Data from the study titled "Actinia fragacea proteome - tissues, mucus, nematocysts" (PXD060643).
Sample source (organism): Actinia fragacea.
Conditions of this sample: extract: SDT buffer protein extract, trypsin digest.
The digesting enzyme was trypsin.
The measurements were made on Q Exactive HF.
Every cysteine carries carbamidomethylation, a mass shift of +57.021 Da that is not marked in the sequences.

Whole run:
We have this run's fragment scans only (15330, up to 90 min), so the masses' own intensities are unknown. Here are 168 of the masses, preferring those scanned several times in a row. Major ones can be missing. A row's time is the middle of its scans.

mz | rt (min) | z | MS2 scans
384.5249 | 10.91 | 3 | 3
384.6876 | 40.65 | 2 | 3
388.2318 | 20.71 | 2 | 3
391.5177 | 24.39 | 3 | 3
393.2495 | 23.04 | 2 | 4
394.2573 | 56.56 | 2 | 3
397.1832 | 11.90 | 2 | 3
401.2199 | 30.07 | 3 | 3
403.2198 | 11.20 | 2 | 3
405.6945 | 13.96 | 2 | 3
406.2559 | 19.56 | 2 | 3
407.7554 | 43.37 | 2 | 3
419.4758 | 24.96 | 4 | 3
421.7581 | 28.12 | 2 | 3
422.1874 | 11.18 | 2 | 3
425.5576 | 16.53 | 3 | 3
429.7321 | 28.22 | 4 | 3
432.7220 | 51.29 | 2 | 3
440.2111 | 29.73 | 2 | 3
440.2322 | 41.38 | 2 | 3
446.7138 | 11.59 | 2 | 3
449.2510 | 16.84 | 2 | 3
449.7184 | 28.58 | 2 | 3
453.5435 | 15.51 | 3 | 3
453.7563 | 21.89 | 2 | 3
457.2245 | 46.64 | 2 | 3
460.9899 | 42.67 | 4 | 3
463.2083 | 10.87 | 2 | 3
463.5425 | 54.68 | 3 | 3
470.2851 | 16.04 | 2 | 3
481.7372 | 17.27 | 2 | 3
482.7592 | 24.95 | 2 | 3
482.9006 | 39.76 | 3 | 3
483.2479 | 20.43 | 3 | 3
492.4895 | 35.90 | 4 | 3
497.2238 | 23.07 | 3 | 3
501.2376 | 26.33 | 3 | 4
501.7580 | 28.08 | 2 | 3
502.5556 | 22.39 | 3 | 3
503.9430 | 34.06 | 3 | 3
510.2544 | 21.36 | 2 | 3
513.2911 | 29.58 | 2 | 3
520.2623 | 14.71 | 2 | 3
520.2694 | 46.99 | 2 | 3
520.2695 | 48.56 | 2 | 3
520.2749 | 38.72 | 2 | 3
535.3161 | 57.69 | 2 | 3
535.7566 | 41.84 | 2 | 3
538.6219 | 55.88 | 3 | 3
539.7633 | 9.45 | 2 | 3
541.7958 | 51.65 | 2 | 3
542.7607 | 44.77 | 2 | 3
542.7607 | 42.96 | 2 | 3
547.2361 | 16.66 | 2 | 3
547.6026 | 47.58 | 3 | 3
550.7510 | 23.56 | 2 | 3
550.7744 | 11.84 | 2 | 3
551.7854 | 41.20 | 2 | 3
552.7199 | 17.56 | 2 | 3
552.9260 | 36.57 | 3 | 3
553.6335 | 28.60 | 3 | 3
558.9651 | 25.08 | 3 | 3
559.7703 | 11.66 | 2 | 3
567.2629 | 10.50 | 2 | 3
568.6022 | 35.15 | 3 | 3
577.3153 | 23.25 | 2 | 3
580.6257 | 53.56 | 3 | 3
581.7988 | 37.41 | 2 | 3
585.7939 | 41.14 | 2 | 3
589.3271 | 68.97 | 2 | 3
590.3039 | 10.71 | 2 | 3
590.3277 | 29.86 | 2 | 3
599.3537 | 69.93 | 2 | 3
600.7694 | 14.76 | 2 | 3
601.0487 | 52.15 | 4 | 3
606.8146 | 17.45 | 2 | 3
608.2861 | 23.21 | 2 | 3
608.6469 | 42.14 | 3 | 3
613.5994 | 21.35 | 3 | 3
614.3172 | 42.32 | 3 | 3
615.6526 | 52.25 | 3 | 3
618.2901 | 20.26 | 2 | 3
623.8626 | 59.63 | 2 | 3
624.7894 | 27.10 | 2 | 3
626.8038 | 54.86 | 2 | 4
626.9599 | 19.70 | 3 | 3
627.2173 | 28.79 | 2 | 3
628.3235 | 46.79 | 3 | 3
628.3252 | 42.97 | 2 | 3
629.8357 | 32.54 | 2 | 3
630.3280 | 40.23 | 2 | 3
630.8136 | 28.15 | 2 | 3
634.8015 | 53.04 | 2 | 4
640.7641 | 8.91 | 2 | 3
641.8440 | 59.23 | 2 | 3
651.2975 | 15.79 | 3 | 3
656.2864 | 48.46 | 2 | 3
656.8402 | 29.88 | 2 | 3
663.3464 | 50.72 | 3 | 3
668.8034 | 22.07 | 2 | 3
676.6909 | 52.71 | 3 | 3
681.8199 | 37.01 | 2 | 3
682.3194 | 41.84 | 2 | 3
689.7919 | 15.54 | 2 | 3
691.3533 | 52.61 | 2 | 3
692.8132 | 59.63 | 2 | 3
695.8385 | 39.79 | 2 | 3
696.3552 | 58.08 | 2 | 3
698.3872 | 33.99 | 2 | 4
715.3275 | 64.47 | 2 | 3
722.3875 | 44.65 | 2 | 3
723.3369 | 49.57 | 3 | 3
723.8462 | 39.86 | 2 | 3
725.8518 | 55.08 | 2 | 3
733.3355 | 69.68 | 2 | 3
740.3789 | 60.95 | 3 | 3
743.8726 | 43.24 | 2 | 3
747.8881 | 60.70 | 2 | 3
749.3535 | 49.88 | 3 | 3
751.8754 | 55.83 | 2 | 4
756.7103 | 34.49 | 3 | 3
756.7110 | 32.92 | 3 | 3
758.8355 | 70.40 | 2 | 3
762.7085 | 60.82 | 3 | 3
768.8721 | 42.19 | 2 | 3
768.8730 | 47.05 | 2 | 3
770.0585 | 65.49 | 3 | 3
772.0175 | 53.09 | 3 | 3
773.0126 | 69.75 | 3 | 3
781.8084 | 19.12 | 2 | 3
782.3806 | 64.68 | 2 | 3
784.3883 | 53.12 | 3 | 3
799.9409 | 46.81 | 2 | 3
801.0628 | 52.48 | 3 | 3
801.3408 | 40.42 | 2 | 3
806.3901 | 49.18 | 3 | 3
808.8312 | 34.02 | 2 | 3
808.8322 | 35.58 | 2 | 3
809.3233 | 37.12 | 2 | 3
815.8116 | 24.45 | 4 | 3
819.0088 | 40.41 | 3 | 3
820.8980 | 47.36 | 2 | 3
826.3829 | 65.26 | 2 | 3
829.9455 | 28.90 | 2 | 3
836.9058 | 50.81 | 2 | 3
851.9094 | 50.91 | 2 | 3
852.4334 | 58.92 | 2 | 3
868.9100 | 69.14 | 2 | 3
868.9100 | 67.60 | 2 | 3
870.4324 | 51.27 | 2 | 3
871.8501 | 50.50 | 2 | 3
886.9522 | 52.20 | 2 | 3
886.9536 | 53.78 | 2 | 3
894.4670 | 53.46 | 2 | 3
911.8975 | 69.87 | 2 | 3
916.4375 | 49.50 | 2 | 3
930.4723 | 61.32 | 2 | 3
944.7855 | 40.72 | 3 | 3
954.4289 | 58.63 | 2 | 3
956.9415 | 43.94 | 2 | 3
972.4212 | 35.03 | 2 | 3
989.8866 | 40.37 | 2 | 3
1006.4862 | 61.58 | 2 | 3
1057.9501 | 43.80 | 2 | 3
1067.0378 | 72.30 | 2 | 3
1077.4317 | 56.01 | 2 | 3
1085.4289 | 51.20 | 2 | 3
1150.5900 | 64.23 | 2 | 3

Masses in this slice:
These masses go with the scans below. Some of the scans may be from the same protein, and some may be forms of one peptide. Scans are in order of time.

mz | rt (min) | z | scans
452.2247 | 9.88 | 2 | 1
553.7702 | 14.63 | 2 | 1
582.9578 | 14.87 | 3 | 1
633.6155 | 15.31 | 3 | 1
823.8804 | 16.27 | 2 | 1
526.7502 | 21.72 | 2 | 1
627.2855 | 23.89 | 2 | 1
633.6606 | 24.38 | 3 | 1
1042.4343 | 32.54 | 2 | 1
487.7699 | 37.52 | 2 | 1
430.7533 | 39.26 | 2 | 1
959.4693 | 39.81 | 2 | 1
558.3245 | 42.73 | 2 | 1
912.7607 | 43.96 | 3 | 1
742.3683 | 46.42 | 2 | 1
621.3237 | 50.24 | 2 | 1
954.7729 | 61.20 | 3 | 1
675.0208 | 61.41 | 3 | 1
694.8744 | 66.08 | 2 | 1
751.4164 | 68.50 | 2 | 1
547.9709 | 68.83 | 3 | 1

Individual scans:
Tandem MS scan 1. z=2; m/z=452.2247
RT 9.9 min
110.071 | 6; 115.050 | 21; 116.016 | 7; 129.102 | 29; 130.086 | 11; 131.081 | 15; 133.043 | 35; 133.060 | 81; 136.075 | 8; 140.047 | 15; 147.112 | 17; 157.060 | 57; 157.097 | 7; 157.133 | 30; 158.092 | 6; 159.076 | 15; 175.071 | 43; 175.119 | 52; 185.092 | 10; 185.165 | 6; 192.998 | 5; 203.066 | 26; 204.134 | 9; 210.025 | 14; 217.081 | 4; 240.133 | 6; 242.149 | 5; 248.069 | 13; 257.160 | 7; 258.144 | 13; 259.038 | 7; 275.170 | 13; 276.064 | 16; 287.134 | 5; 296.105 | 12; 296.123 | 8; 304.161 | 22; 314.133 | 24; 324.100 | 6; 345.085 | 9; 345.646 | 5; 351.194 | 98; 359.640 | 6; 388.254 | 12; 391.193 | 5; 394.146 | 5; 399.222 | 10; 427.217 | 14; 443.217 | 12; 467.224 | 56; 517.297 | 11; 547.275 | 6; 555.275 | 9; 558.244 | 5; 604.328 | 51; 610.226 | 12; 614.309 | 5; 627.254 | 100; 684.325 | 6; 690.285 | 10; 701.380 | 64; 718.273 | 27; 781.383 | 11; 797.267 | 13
Marked peaks: 129.10 (y1-H2O+); 130.09 (y1-NH3+); 147.11 (y1+); 175.07 (a2+); 203.07 (b2+); 257.16 (y2-H2O+); 258.14 (y2-NH3+); 275.17 (y2+); 296.12 (int PSE-H2O); 314.13 (int PSE); 351.19 (y6++); 388.25 (y3+); 427.22 (int PSEI); 443.22 (p-H2O++); 517.30 (y4+); 555.28 (int PSEIQ); 604.33 (y5+); 701.38 (y6+)
Best hit: SDPSEIQK
Chance of being right: 0.99

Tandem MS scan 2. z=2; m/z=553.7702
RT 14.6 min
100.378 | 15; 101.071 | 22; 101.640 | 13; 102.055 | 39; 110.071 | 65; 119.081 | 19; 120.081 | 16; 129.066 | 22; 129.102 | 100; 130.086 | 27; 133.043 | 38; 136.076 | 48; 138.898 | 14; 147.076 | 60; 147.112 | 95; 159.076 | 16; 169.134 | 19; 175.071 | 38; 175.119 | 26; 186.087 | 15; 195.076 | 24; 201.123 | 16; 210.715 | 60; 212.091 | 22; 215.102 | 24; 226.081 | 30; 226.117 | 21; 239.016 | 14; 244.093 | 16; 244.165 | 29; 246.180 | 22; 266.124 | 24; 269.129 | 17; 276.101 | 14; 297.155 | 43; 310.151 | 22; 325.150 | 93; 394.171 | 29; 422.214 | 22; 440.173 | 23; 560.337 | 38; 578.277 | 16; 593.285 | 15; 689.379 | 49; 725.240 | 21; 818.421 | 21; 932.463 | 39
Marked peaks: 102.06 (imm E); 129.10 (y1-H2O+); 130.09 (y1-NH3+); 147.08 (a2+); 147.11 (y1+); 175.07 (b2+); 246.18 (y2+); 560.34 (y5+); 689.38 (y6+); 818.42 (y7+); 932.46 (y8+)
Best hit: SSNEESNLVK
Chance of being right: 0.99

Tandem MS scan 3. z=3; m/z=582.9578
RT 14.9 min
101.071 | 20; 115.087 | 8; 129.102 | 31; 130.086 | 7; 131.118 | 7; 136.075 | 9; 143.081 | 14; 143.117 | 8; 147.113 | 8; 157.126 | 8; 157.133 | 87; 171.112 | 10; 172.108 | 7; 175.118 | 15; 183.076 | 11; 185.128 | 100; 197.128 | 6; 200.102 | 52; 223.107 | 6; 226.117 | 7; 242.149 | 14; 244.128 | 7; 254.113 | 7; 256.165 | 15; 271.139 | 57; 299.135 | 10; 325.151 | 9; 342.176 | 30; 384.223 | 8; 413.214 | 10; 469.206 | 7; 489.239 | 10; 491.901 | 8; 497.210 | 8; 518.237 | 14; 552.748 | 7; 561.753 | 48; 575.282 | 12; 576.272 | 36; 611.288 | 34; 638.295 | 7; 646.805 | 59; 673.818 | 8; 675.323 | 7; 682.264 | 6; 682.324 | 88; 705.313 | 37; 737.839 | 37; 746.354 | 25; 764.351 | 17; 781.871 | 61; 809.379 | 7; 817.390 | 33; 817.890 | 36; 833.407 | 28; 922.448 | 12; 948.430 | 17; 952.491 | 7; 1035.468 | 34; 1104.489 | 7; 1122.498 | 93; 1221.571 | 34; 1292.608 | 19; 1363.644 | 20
Marked peaks: 101.07 (imm Q); 115.09 (int AA-CO); 143.08 (int AA); 143.12 (int AV-CO); 157.13 (a2+); 171.11 (int AV); 172.11 (int AQ-CO); 175.12 (y1+); 185.13 (b2+); 200.10 (int AQ); 242.15 (int AAV); 244.13 (int DK); 256.17 (b3+); 271.14 (int AAQ); 342.18 (int AAQA); 384.22 (b4+); 489.24 (y4+); 518.24 (y9++); 552.75 (y10-H2O++); 561.75 (y10++); 576.27 (y5+); 611.29 (y11++); 638.30 (y12-NH3++); 646.81 (y12++); 682.32 (y13++); 705.31 (y6+); 737.84 (y14-NH3++); 746.35 (y14++); 781.87 (y15++); 817.39 (y16++); 817.89 (y16++ M+1); 833.41 (y7+); 948.43 (y8+); 1035.47 (y9+); 1104.49 (y10-H2O+); 1122.50 (y10+); 1221.57 (y11+); 1292.61 (y12+); 1363.64 (y13+)
Best hit: LAAQAAVSSDKESANER
Chance of being right: 0.99

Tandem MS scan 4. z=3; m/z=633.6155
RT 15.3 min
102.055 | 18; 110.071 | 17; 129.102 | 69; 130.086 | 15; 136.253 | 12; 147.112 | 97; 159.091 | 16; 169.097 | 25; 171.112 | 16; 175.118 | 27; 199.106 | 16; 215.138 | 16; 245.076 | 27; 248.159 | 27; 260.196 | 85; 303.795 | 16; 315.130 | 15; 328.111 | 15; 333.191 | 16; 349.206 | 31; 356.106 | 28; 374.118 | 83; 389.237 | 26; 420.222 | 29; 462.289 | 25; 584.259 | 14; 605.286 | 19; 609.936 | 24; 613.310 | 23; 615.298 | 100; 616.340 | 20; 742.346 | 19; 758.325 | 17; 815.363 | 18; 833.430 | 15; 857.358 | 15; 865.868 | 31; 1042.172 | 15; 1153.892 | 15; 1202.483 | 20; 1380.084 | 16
Marked peaks: 102.06 (imm E); 110.07 (imm H); 129.10 (y1-H2O+); 130.09 (y1-NH3+); 147.11 (y1+); 169.10 (b2+); 248.16 (y2+); 315.13 (int NEA); 584.26 (b6+); 605.29 (y6+); 609.94 (y17+++); 742.35 (y7+); 758.33 (y14++); 815.36 (y15++); 857.36 (y8+); 865.87 (y16++); 1202.48 (y11+)
Best hit: APTNEALESEDHGNEGTK
Chance of being right: 0.99

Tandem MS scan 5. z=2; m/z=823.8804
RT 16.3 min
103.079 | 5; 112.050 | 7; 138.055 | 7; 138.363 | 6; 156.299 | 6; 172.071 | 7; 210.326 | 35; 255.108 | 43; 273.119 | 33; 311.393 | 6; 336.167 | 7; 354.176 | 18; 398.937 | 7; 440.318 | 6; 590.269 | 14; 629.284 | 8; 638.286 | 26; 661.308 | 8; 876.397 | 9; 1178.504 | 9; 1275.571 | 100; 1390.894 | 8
Marked peaks: 172.07 (b2+); 255.11 (b3-H2O+); 273.12 (b3+); 354.18 (b4-H2O+); 590.27 (y5+); 629.28 (y12-H2O++); 638.29 (y12++); 661.31 (y6+); 876.40 (y8+); 1275.57 (y12+)
Best hit: GNTVPSSQTNAPTCGR
Chance of being right: 0.90

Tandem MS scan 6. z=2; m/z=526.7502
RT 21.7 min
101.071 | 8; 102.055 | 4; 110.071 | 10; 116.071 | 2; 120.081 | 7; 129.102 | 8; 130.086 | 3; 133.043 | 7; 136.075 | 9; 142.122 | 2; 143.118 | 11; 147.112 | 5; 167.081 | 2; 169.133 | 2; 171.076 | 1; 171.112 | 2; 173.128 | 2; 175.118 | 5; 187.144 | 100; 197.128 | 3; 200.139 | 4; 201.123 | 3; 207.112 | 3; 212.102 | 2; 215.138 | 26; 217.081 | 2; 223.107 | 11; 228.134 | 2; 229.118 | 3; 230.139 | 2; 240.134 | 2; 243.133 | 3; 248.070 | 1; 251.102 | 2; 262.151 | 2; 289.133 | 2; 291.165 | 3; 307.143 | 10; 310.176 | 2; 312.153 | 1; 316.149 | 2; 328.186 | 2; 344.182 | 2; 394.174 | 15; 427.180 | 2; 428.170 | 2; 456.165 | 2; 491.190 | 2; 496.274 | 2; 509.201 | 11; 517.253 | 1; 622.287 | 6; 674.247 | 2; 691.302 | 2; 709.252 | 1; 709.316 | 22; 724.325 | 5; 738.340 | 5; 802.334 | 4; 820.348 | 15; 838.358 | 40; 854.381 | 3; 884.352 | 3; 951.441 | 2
Marked peaks: 102.06 (imm E); 129.10 (y1-H2O+); 130.09 (y1-NH3+); 133.04 (imm C(cam)); 147.11 (y1+); 173.13 (int SL-CO); 187.14 (a2+); 197.13 (b2-H2O+); 201.12 (int SL); 215.14 (b2+); 217.08 (int ES); 229.12 (int LD); 243.13 (int LE); 248.07 (int SC); 289.13 (y2-H2O+); 307.14 (y2+); 316.15 (int SLD); 344.18 (b3+); 394.17 (y3+); 491.19 (y4-H2O+); 509.20 (y4+); 622.29 (y5+); 691.30 (y6-H2O+); 709.32 (y6+); 820.35 (y7-H2O+); 838.36 (y7+); 951.44 (y8+)
Best hit: TLESLDSCK
Chance of being right: 0.99

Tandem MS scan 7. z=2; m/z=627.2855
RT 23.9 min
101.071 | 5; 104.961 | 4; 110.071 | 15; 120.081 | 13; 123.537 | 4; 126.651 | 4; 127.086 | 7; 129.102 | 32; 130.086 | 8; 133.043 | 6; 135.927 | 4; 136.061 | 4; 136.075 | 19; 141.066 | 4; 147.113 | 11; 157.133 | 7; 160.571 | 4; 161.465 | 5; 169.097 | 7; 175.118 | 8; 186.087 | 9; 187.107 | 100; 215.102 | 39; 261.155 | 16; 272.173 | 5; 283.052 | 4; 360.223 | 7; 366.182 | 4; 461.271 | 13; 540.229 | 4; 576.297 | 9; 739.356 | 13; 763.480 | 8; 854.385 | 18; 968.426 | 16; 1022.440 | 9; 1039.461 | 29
Marked peaks: 129.10 (y1-H2O+); 130.09 (y1-NH3+); 136.08 (imm Y); 147.11 (y1+); 186.09 (int AN); 187.11 (a2+); 215.10 (b2+); 261.16 (y2+); 360.22 (y3+); 461.27 (y4+); 576.30 (y5+); 739.36 (y6+); 854.39 (y7+); 968.43 (y8+); 1022.44 (y9-NH3+); 1039.46 (y9+)
Best hit: DVANDYDTVNK
Chance of being right: 0.99

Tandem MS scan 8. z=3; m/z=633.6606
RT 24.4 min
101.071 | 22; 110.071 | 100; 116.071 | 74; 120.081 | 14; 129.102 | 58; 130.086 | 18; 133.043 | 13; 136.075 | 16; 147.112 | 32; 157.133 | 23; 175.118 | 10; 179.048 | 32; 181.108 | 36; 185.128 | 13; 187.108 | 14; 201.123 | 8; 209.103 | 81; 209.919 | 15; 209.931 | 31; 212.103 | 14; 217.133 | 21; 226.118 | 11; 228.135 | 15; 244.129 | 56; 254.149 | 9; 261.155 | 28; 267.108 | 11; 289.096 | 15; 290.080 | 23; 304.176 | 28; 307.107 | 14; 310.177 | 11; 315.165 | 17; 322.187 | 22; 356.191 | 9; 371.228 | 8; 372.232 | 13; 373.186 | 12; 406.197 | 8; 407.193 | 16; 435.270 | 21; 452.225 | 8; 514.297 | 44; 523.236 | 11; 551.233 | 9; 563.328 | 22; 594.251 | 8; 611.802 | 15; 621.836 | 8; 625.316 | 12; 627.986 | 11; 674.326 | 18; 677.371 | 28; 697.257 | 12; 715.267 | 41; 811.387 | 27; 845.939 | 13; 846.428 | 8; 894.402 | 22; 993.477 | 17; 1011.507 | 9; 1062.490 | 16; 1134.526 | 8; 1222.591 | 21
Marked peaks: 101.07 (imm Q); 110.07 (imm H); 129.10 (y1-H2O+); 130.09 (y1-NH3+); 133.04 (imm C(cam)); 147.11 (y1+); 157.13 (int AL-CO); 181.11 (a2+); 185.13 (int AL); 201.12 (int SL); 209.10 (b2+); 212.10 (int NP); 244.13 (y2-NH3+); 254.15 (int PGV); 261.16 (y2+); 304.18 (b3-H2O+); 315.17 (int NSL); 322.19 (b3+); 356.19 (int LQN); 406.20 (y7++); 435.27 (b4+); 452.23 (int NSLH); 514.30 (y5+); 563.33 (b5+); 611.80 (y11++); 627.99 (p-NH3+++); 674.33 (y6+); 677.37 (b6+); 811.39 (y7+); 845.94 (y15++); 1011.51 (y9+); 1222.59 (y11+)
Best hit: HALLQNPNSLHCPGVNK
Chance of being right: 0.99

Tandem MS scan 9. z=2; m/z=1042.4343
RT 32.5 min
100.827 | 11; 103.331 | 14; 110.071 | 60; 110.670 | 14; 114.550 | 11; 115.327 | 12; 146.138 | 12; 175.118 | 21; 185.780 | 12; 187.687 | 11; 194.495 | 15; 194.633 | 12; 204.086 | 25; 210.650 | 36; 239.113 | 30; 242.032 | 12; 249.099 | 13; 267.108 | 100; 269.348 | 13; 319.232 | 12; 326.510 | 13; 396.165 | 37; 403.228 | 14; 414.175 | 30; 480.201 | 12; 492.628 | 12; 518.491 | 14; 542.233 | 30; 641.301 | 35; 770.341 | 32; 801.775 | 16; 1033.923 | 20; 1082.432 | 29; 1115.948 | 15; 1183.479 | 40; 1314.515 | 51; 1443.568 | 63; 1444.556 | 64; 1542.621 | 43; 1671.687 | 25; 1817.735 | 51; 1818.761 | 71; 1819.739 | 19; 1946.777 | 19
Marked peaks: 110.07 (imm H); 175.12 (y1+); 239.11 (a2+); 249.10 (b2-H2O+); 267.11 (b2+); 396.17 (b3-H2O+); 403.23 (y3+); 414.18 (b3+); 542.23 (b4+); 641.30 (b5+); 770.34 (b6+); 1033.92 (p-NH3++); 1082.43 (y10+); 1183.48 (y11+); 1314.52 (y12+); 1443.57 (y13+); 1542.62 (y14+); 1817.74 (y16+); 1946.78 (y17+)
Best hit: HEFQVEMTCSGCSGAVER
Chance of being right: 0.99

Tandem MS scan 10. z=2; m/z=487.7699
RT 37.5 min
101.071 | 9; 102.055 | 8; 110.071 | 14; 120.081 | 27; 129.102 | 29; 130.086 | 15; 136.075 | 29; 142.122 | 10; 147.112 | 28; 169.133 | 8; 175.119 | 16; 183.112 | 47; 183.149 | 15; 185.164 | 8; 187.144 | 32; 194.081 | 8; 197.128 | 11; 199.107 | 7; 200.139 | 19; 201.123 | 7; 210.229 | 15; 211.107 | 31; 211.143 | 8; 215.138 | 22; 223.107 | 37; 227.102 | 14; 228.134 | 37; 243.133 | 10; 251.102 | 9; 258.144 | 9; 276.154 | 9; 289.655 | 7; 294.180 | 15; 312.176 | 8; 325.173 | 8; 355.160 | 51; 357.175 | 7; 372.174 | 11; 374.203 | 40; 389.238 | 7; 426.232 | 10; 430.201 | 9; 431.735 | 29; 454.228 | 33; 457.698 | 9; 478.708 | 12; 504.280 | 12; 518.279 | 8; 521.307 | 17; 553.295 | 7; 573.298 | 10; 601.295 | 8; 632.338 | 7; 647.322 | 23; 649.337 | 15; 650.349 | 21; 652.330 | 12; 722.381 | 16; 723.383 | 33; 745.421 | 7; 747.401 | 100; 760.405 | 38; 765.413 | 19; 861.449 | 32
Marked peaks: 101.07 (imm Q); 102.06 (imm E); 120.08 (imm F); 129.10 (y1-H2O+); 130.09 (y1-NH3+); 147.11 (y1+); 200.14 (a2+); 211.11 (b2-NH3+); 228.13 (b2+); 294.18 (y2+); 355.16 (int PEQ); 357.18 (int EQV); 374.20 (y6++); 426.23 (a4+); 454.23 (b4+); 504.28 (y4-NH3+); 521.31 (y4+); 601.30 (int PEQVF); 632.34 (y5-H2O+); 650.35 (y5+); 747.40 (y6+); 861.45 (y7+)
Best hit: LNPEQVFK
Chance of being right: 0.99

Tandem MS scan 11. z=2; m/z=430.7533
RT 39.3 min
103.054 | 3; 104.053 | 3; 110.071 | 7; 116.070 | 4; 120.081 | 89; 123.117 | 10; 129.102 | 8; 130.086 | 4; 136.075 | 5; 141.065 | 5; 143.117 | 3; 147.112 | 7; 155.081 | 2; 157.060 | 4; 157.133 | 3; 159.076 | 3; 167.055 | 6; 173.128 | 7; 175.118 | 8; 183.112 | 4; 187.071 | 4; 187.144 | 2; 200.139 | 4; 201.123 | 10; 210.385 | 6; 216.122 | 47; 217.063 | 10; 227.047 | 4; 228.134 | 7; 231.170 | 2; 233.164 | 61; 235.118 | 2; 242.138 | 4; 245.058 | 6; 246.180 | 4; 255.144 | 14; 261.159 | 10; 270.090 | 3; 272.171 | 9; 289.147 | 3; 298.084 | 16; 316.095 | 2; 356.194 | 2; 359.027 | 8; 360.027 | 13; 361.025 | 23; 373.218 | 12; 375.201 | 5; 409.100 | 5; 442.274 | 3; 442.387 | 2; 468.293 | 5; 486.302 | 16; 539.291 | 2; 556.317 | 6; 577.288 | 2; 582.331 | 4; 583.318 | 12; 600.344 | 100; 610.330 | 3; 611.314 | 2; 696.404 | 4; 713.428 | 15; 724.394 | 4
Marked peaks: 120.08 (imm F); 175.12 (y1+); 200.14 (int LN-CO); 228.13 (int LN); 233.16 (a2+); 255.14 (y2-NH3+); 261.16 (b2+); 272.17 (y2+); 356.19 (y3-NH3+); 373.22 (y3+); 375.20 (b3+); 468.29 (y4-H2O+); 486.30 (y4+); 582.33 (y5-H2O+); 583.32 (y5-NH3+); 600.34 (y5+); 696.40 (y6-NH3+); 713.43 (y6+)
Best hit: FLNLTPR
Chance of being right: 0.99

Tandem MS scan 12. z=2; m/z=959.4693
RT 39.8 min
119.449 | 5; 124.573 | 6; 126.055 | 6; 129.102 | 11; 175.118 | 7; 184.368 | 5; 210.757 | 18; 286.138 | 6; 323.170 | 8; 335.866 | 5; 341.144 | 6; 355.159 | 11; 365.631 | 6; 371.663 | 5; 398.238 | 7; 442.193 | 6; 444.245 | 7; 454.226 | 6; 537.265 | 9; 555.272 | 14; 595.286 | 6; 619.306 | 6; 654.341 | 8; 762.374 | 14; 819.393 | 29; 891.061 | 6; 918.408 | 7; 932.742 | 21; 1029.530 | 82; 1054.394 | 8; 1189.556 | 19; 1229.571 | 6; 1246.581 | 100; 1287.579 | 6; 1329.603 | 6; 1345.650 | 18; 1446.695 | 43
Marked peaks: 175.12 (y1+); 286.14 (b3+); 355.16 (b4-H2O+); 454.23 (b5-H2O+); 555.27 (b6-H2O+); 595.29 (y12++); 654.34 (b7-H2O+); 762.37 (y8+); 819.39 (y9+); 1029.53 (y11+); 1189.56 (y12+); 1246.58 (y13+); 1345.65 (y14+); 1446.70 (y15+)
Best hit: IGDSVTVGCPLGPSGSSATR
Chance of being right: 0.40
Runners-up: other, probability 0.60

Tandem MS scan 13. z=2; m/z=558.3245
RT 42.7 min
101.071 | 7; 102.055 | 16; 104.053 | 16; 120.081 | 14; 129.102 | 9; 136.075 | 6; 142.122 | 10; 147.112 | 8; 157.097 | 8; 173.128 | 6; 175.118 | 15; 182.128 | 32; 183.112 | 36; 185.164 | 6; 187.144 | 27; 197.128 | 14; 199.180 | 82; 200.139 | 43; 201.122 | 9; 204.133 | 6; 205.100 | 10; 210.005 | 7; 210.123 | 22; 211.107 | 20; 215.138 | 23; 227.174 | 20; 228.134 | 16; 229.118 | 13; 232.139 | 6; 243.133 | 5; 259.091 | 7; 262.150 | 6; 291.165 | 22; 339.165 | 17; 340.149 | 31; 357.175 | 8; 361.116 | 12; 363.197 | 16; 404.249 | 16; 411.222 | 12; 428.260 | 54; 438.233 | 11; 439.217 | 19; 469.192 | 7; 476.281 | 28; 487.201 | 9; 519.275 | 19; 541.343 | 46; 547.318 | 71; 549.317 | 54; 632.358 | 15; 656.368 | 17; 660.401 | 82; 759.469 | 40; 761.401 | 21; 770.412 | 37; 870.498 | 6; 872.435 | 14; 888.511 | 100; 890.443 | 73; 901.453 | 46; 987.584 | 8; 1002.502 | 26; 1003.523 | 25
Marked peaks: 101.07 (a1+); 102.06 (imm E); 175.12 (y1+); 187.14 (int LT-CO); 197.13 (int LT-H2O); 200.14 (a2+); 201.12 (int VE-CO); 210.12 (b2-H2O+); 211.11 (b2-NH3+); 215.14 (int LT); 228.13 (b2+); 229.12 (int VE); 262.15 (y2+); 339.17 (b3-H2O+); 340.15 (b3-NH3+); 357.18 (b3+); 363.20 (y3+); 438.23 (b4-H2O+); 439.22 (b4-NH3+); 476.28 (y4+); 547.32 (y5+); 549.32 (p-H2O++); 660.40 (y6+); 759.47 (y7+); 870.50 (y8-H2O+); 888.51 (y8+); 987.58 (y9+)
Best hit: QVEVLALTSR
Chance of being right: 0.99

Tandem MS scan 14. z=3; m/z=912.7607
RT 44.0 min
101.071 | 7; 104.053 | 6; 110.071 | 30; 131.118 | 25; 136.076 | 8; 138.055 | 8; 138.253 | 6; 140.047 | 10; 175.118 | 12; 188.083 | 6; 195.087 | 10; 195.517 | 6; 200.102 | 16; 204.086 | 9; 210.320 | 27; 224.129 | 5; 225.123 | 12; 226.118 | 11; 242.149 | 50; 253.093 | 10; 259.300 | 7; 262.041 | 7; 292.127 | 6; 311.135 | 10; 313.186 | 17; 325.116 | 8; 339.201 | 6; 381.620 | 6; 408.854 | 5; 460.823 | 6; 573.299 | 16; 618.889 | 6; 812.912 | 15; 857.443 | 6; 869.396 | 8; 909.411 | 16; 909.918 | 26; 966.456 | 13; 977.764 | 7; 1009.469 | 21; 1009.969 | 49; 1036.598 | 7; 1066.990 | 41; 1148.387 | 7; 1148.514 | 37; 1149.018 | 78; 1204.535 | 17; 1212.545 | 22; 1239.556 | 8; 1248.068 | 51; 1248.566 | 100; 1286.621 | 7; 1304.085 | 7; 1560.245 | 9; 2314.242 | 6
Marked peaks: none
Best hit: unassigned

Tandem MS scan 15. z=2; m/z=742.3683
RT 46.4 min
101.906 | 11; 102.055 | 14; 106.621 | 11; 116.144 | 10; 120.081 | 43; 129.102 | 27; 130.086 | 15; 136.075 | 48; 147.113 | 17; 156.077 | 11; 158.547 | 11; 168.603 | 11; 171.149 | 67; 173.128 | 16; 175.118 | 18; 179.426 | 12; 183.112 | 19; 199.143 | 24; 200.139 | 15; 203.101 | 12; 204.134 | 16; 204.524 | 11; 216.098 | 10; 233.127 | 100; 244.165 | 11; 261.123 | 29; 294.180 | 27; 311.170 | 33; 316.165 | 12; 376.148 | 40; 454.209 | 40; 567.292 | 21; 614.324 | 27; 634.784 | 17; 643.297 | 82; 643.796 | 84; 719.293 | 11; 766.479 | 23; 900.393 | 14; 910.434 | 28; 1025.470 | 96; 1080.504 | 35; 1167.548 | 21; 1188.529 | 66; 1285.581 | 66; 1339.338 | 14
Marked peaks: 120.08 (imm F); 129.10 (y1-H2O+); 130.09 (y1-NH3+); 136.08 (imm Y); 147.11 (y1+); 171.15 (a2+); 199.14 (b2+); 216.10 (int NT); 233.13 (int PY-CO); 261.12 (int PY); 294.18 (y2+); 376.15 (int PYD); 454.21 (y3+); 567.29 (y4+); 634.78 (y10-NH3++); 643.30 (y10++); 643.80 (y10++ M+1); 719.29 (int PYDNTQ); 910.43 (y7+); 1025.47 (y8+); 1188.53 (y9+); 1285.58 (y10+)
Best hit: VVPYDNTQLCFK
Chance of being right: 0.99

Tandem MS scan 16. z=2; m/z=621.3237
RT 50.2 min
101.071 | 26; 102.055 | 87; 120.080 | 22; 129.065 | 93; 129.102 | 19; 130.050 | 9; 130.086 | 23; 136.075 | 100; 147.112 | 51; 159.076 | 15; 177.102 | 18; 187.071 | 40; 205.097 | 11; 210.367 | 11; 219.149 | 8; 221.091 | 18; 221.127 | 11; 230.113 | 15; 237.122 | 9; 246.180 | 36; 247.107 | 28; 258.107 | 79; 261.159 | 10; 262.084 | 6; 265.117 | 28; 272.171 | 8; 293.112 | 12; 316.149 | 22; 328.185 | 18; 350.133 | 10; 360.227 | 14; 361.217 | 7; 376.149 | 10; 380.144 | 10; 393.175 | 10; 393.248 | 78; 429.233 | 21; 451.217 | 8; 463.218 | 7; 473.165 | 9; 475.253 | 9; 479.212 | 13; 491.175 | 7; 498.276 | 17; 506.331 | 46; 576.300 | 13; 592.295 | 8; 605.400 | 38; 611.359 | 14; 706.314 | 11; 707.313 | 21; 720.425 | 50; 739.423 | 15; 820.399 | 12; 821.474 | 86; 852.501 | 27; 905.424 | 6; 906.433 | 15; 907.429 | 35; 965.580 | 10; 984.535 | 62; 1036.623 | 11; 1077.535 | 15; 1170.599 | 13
Marked peaks: 101.07 (a2+); 102.06 (imm E); 120.08 (imm F); 129.07 (b2+); 129.10 (y1-H2O+); 130.09 (y1-NH3+); 136.08 (imm Y); 147.11 (y1+); 159.08 (int GE-CO); 187.07 (int GE); 230.11 (a3+); 237.12 (int YT-CO); 246.18 (y2+); 247.11 (int YT-H2O); 258.11 (b3+); 261.16 (int IF); 265.12 (int YT); 293.11 (int EY); 316.15 (int TDV); 328.19 (int DVI); 350.13 (int GEY); 360.23 (int VIF); 380.14 (int YTD); 393.25 (y3+); 429.23 (int TDVI); 475.25 (int DVIF); 479.21 (int YTDV); 506.33 (y4+); 605.40 (y5+); 720.43 (y6+); 821.47 (y7+); 984.54 (y8+); 1170.60 (y10+)
Best hit: AGEYTDVIFVK
Chance of being right: 0.99

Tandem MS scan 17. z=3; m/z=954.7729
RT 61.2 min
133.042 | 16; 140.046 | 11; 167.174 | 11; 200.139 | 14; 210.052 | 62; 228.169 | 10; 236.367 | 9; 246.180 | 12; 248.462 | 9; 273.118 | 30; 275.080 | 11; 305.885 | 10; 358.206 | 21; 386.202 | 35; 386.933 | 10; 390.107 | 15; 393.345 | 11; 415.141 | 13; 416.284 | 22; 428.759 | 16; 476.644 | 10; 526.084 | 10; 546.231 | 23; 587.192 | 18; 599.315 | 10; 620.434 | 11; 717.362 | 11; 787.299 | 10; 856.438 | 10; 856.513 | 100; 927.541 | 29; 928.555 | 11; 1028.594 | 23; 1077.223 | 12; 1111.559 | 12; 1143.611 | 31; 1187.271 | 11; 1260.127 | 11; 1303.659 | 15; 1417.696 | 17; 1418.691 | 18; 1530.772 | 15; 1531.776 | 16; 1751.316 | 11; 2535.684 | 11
Marked peaks: 133.04 (imm C(cam)); 228.17 (y2-H2O+); 246.18 (y2+); 273.12 (b3+); 275.08 (int NC); 358.21 (a4+); 386.20 (b4+); 390.11 (int NCD); 415.14 (int PSDD); 416.28 (y4+); 428.76 (y8++); 546.23 (b5+); 587.19 (int PSDDGD); 856.51 (y8+); 927.54 (y9+); 1028.59 (y10+); 1143.61 (y11+); 1303.66 (y12+); 1417.70 (y13+); 1418.69 (y13+ M+1); 1530.77 (y14+); 1531.78 (y14+ M+1)
Best hit: SANICPSDDGDTVLNCDTAPETLGIVK
Chance of being right: 0.90

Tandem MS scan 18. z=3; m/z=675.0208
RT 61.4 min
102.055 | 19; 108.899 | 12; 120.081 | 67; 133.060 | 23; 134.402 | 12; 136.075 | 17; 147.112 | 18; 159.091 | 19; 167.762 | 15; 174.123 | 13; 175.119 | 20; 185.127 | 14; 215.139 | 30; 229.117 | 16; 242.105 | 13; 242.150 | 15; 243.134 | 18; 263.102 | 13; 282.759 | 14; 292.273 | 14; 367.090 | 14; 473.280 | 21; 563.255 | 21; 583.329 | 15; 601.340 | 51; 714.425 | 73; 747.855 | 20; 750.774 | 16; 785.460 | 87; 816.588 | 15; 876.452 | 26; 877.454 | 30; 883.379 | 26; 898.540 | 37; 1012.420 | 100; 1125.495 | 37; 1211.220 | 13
Marked peaks: 102.06 (imm E); 175.12 (y1+); 185.13 (int LA); 215.14 (int EL-CO); 242.15 (int LQ); 243.13 (int EL); 473.28 (y4+); 563.26 (b10++); 601.34 (y5+); 714.43 (y6+); 785.46 (y7+); 883.38 (b8+); 898.54 (y8+); 1012.42 (b9+); 1125.50 (b10+)
Best hit: ATHLSEDEELLALQNALR
Chance of being right: 0.90

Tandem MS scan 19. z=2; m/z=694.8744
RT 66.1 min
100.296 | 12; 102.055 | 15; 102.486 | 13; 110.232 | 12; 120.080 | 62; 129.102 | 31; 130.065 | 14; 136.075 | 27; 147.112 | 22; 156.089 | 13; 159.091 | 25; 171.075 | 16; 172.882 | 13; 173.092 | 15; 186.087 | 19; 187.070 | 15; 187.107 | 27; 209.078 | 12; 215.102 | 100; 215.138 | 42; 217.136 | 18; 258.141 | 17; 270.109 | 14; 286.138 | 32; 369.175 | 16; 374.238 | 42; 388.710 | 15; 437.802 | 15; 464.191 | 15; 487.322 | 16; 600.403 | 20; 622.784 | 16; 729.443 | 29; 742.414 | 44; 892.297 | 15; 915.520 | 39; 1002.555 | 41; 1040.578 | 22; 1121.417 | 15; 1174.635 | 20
Marked peaks: 102.06 (imm E); 129.10 (y1-H2O+); 147.11 (y1+); 159.09 (imm W); 173.09 (int AT); 187.07 (int DA); 187.11 (a2+); 215.10 (b2+); 258.14 (a3+); 286.14 (b3+); 369.18 (b4-H2O+); 374.24 (y3+); 487.32 (y4+); 600.40 (y5+); 729.44 (y6+); 915.52 (y7+); 1002.56 (y8+); 1174.64 (y10+)
Best hit: VDATSWELLNLK
Chance of being right: 0.99

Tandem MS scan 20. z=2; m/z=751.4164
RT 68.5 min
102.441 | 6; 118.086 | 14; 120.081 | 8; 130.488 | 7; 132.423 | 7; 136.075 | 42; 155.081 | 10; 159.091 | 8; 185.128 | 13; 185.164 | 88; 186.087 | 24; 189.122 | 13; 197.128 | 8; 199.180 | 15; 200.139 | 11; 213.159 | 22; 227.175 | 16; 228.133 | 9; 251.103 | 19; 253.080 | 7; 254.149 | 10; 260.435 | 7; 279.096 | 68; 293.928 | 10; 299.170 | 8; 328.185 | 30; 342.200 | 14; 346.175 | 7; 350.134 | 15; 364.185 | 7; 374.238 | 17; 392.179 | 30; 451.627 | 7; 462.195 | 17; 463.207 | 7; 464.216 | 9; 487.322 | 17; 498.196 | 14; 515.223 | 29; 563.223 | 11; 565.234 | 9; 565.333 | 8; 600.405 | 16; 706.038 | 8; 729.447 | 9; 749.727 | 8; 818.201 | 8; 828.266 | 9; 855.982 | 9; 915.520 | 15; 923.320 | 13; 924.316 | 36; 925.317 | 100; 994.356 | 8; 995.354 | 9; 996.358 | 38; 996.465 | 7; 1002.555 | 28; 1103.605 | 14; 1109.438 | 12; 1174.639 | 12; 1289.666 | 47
Against scan 19, this peptide measures about 113.08 Da heavier. Shared peaks include scan 19's y3+, y4+, y5+, y6+, y7+, y8+ and y10+. Shifted by that mass: that scan's b2+ to 328.19 (b3+ here).
Marked peaks: 159.09 (imm W); 185.16 (a2+); 213.16 (b2+); 328.19 (b3+); 374.24 (y3+); 487.32 (y4+); 600.41 (y5+); 729.45 (y6+); 915.52 (y7+); 1002.56 (y8+); 1103.61 (y9+); 1174.64 (y10+); 1289.67 (y11+)
Best hit: IVDATSWELLNLK
Chance of being right: 0.99

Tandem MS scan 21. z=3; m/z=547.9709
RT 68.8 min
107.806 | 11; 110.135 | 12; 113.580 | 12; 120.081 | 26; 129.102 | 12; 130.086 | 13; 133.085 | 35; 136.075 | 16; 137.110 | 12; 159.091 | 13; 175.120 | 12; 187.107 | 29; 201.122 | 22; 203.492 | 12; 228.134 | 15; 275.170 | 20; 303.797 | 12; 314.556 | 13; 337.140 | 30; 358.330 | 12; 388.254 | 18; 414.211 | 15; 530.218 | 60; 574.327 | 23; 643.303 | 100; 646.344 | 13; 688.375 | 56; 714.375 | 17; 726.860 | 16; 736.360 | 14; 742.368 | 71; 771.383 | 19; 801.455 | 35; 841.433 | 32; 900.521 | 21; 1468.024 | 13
Marked peaks: 129.10 (y1-H2O+); 130.09 (y1-NH3+); 159.09 (imm W); 201.12 (y2-NH3+); 228.13 (int LN); 275.17 (y3+); 388.25 (y4+); 414.21 (int LNW); 530.22 (b4+); 574.33 (y5+); 643.30 (b5+); 688.38 (y6+); 714.38 (a6+); 742.37 (b6+); 801.46 (y7+); 841.43 (b7+); 900.52 (y8+)
Best hit: RDEELVVLNWLGAK
Chance of being right: 0.99

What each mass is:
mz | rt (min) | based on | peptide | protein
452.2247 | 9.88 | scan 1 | SDPSEIQK | Cathepsin B-like (A0A6P8HVF3)
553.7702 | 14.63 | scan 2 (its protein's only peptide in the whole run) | SSNEESNLVK | Ubiquitin carboxyl-terminal hydrolase (A0A6P8IAP9) (rests on one peptide)
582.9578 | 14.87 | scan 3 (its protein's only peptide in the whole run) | LAAQAAVSSDKESANER | Cytoplasmic dynein 1 intermediate chain 2-like (A0A6P8IDY1) (rests on one peptide)
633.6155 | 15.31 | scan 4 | APTNEALESEDHGNEGTK | CSC1-like protein ERD4 (A0A6P8HWT3)
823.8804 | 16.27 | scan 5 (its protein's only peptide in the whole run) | GNTVPSSQTNAPTCGR | Chymotrypsin-like elastase family member 2A (A0A6P8JAL1) (rests on one peptide)
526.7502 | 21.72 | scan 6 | TLESLDSCK | Utrophin-like isoform X1 (A0A6P8IRC9)
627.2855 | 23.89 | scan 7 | DVANDYDTVNK | Utrophin-like isoform X1 (A0A6P8IRC9)
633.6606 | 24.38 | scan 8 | HALLQNPNSLHCPGVNK | Uncharacterized protein LOC116289652 (A0A6P8HII3)
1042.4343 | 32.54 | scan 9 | HEFQVEMTCSGCSGAVER | Copper transport protein ATOX1 (A0A6P8J5W7)
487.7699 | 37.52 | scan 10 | LNPEQVFK | Ornithine aminotransferase (A0A6P8IRH7)
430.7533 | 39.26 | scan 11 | FLNLTPR | CSC1-like protein ERD4 (A0A6P8HWT3)
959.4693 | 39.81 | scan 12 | IGDSVTVGCPLGPSGSSATR (only a guess) | -
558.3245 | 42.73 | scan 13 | QVEVLALTSR | Ornithine aminotransferase (A0A6P8IRH7)
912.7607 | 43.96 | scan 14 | unknown | -
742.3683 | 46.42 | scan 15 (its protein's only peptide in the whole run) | VVPYDNTQLCFK | Adapter molecule crk-like (A0A6P8J5I7) (rests on one peptide)
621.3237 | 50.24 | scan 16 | AGEYTDVIFVK | Thioredoxin (A0A6P8IM54)
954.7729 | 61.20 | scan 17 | SANICPSDDGDTVLNCDTAPETLGIVK | Uncharacterized protein LOC116289652 (A0A6P8HII3)
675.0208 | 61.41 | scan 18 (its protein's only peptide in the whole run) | ATHLSEDEELLALQNALR | Urocanate hydratase (A0A6P8IHL3) (rests on one peptide)
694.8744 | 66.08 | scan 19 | VDATSWELLNLK | Uncharacterized protein LOC116287357 (A0A6P8H0D8)
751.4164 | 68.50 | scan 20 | IVDATSWELLNLK | Uncharacterized protein LOC116287357 (A0A6P8H0D8)
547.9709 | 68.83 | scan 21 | RDEELVVLNWLGAK | Utrophin-like isoform X1 (A0A6P8IRC9)

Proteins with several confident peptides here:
- Scans 4 and 11: 2 peptides of CSC1-like protein ERD4 (LOC116293718, A0A6P8HWT3, Actinia tenebrosa). These scans cover residues 526-532 and 694-711 of its 729 residues.
- Scans 6, 7 and 21: 3 peptides of Utrophin-like isoform X1 (LOC116303924, A0A6P8IRC9, Actinia tenebrosa). These scans cover residues 361-369, 449-459 and 530-543 of its 762 residues.
- Scans 8 and 17: 2 peptides of Uncharacterized protein LOC116289652 (LOC116289652, A0A6P8HII3, Actinia tenebrosa). These scans cover residues 395-421 and 436-452 of its 812 residues.
- Scans 10 and 13: 2 peptides of Ornithine aminotransferase (LOC116303457, A0A6P8IRH7, Actinia tenebrosa). These scans cover residues 31-38 and 97-106 of its 433 residues.
- Scans 19 and 20: 2 peptides of Uncharacterized protein LOC116287357 (LOC116287357, A0A6P8H0D8, Actinia tenebrosa). These scans cover residues 232-244 of its 946 residues.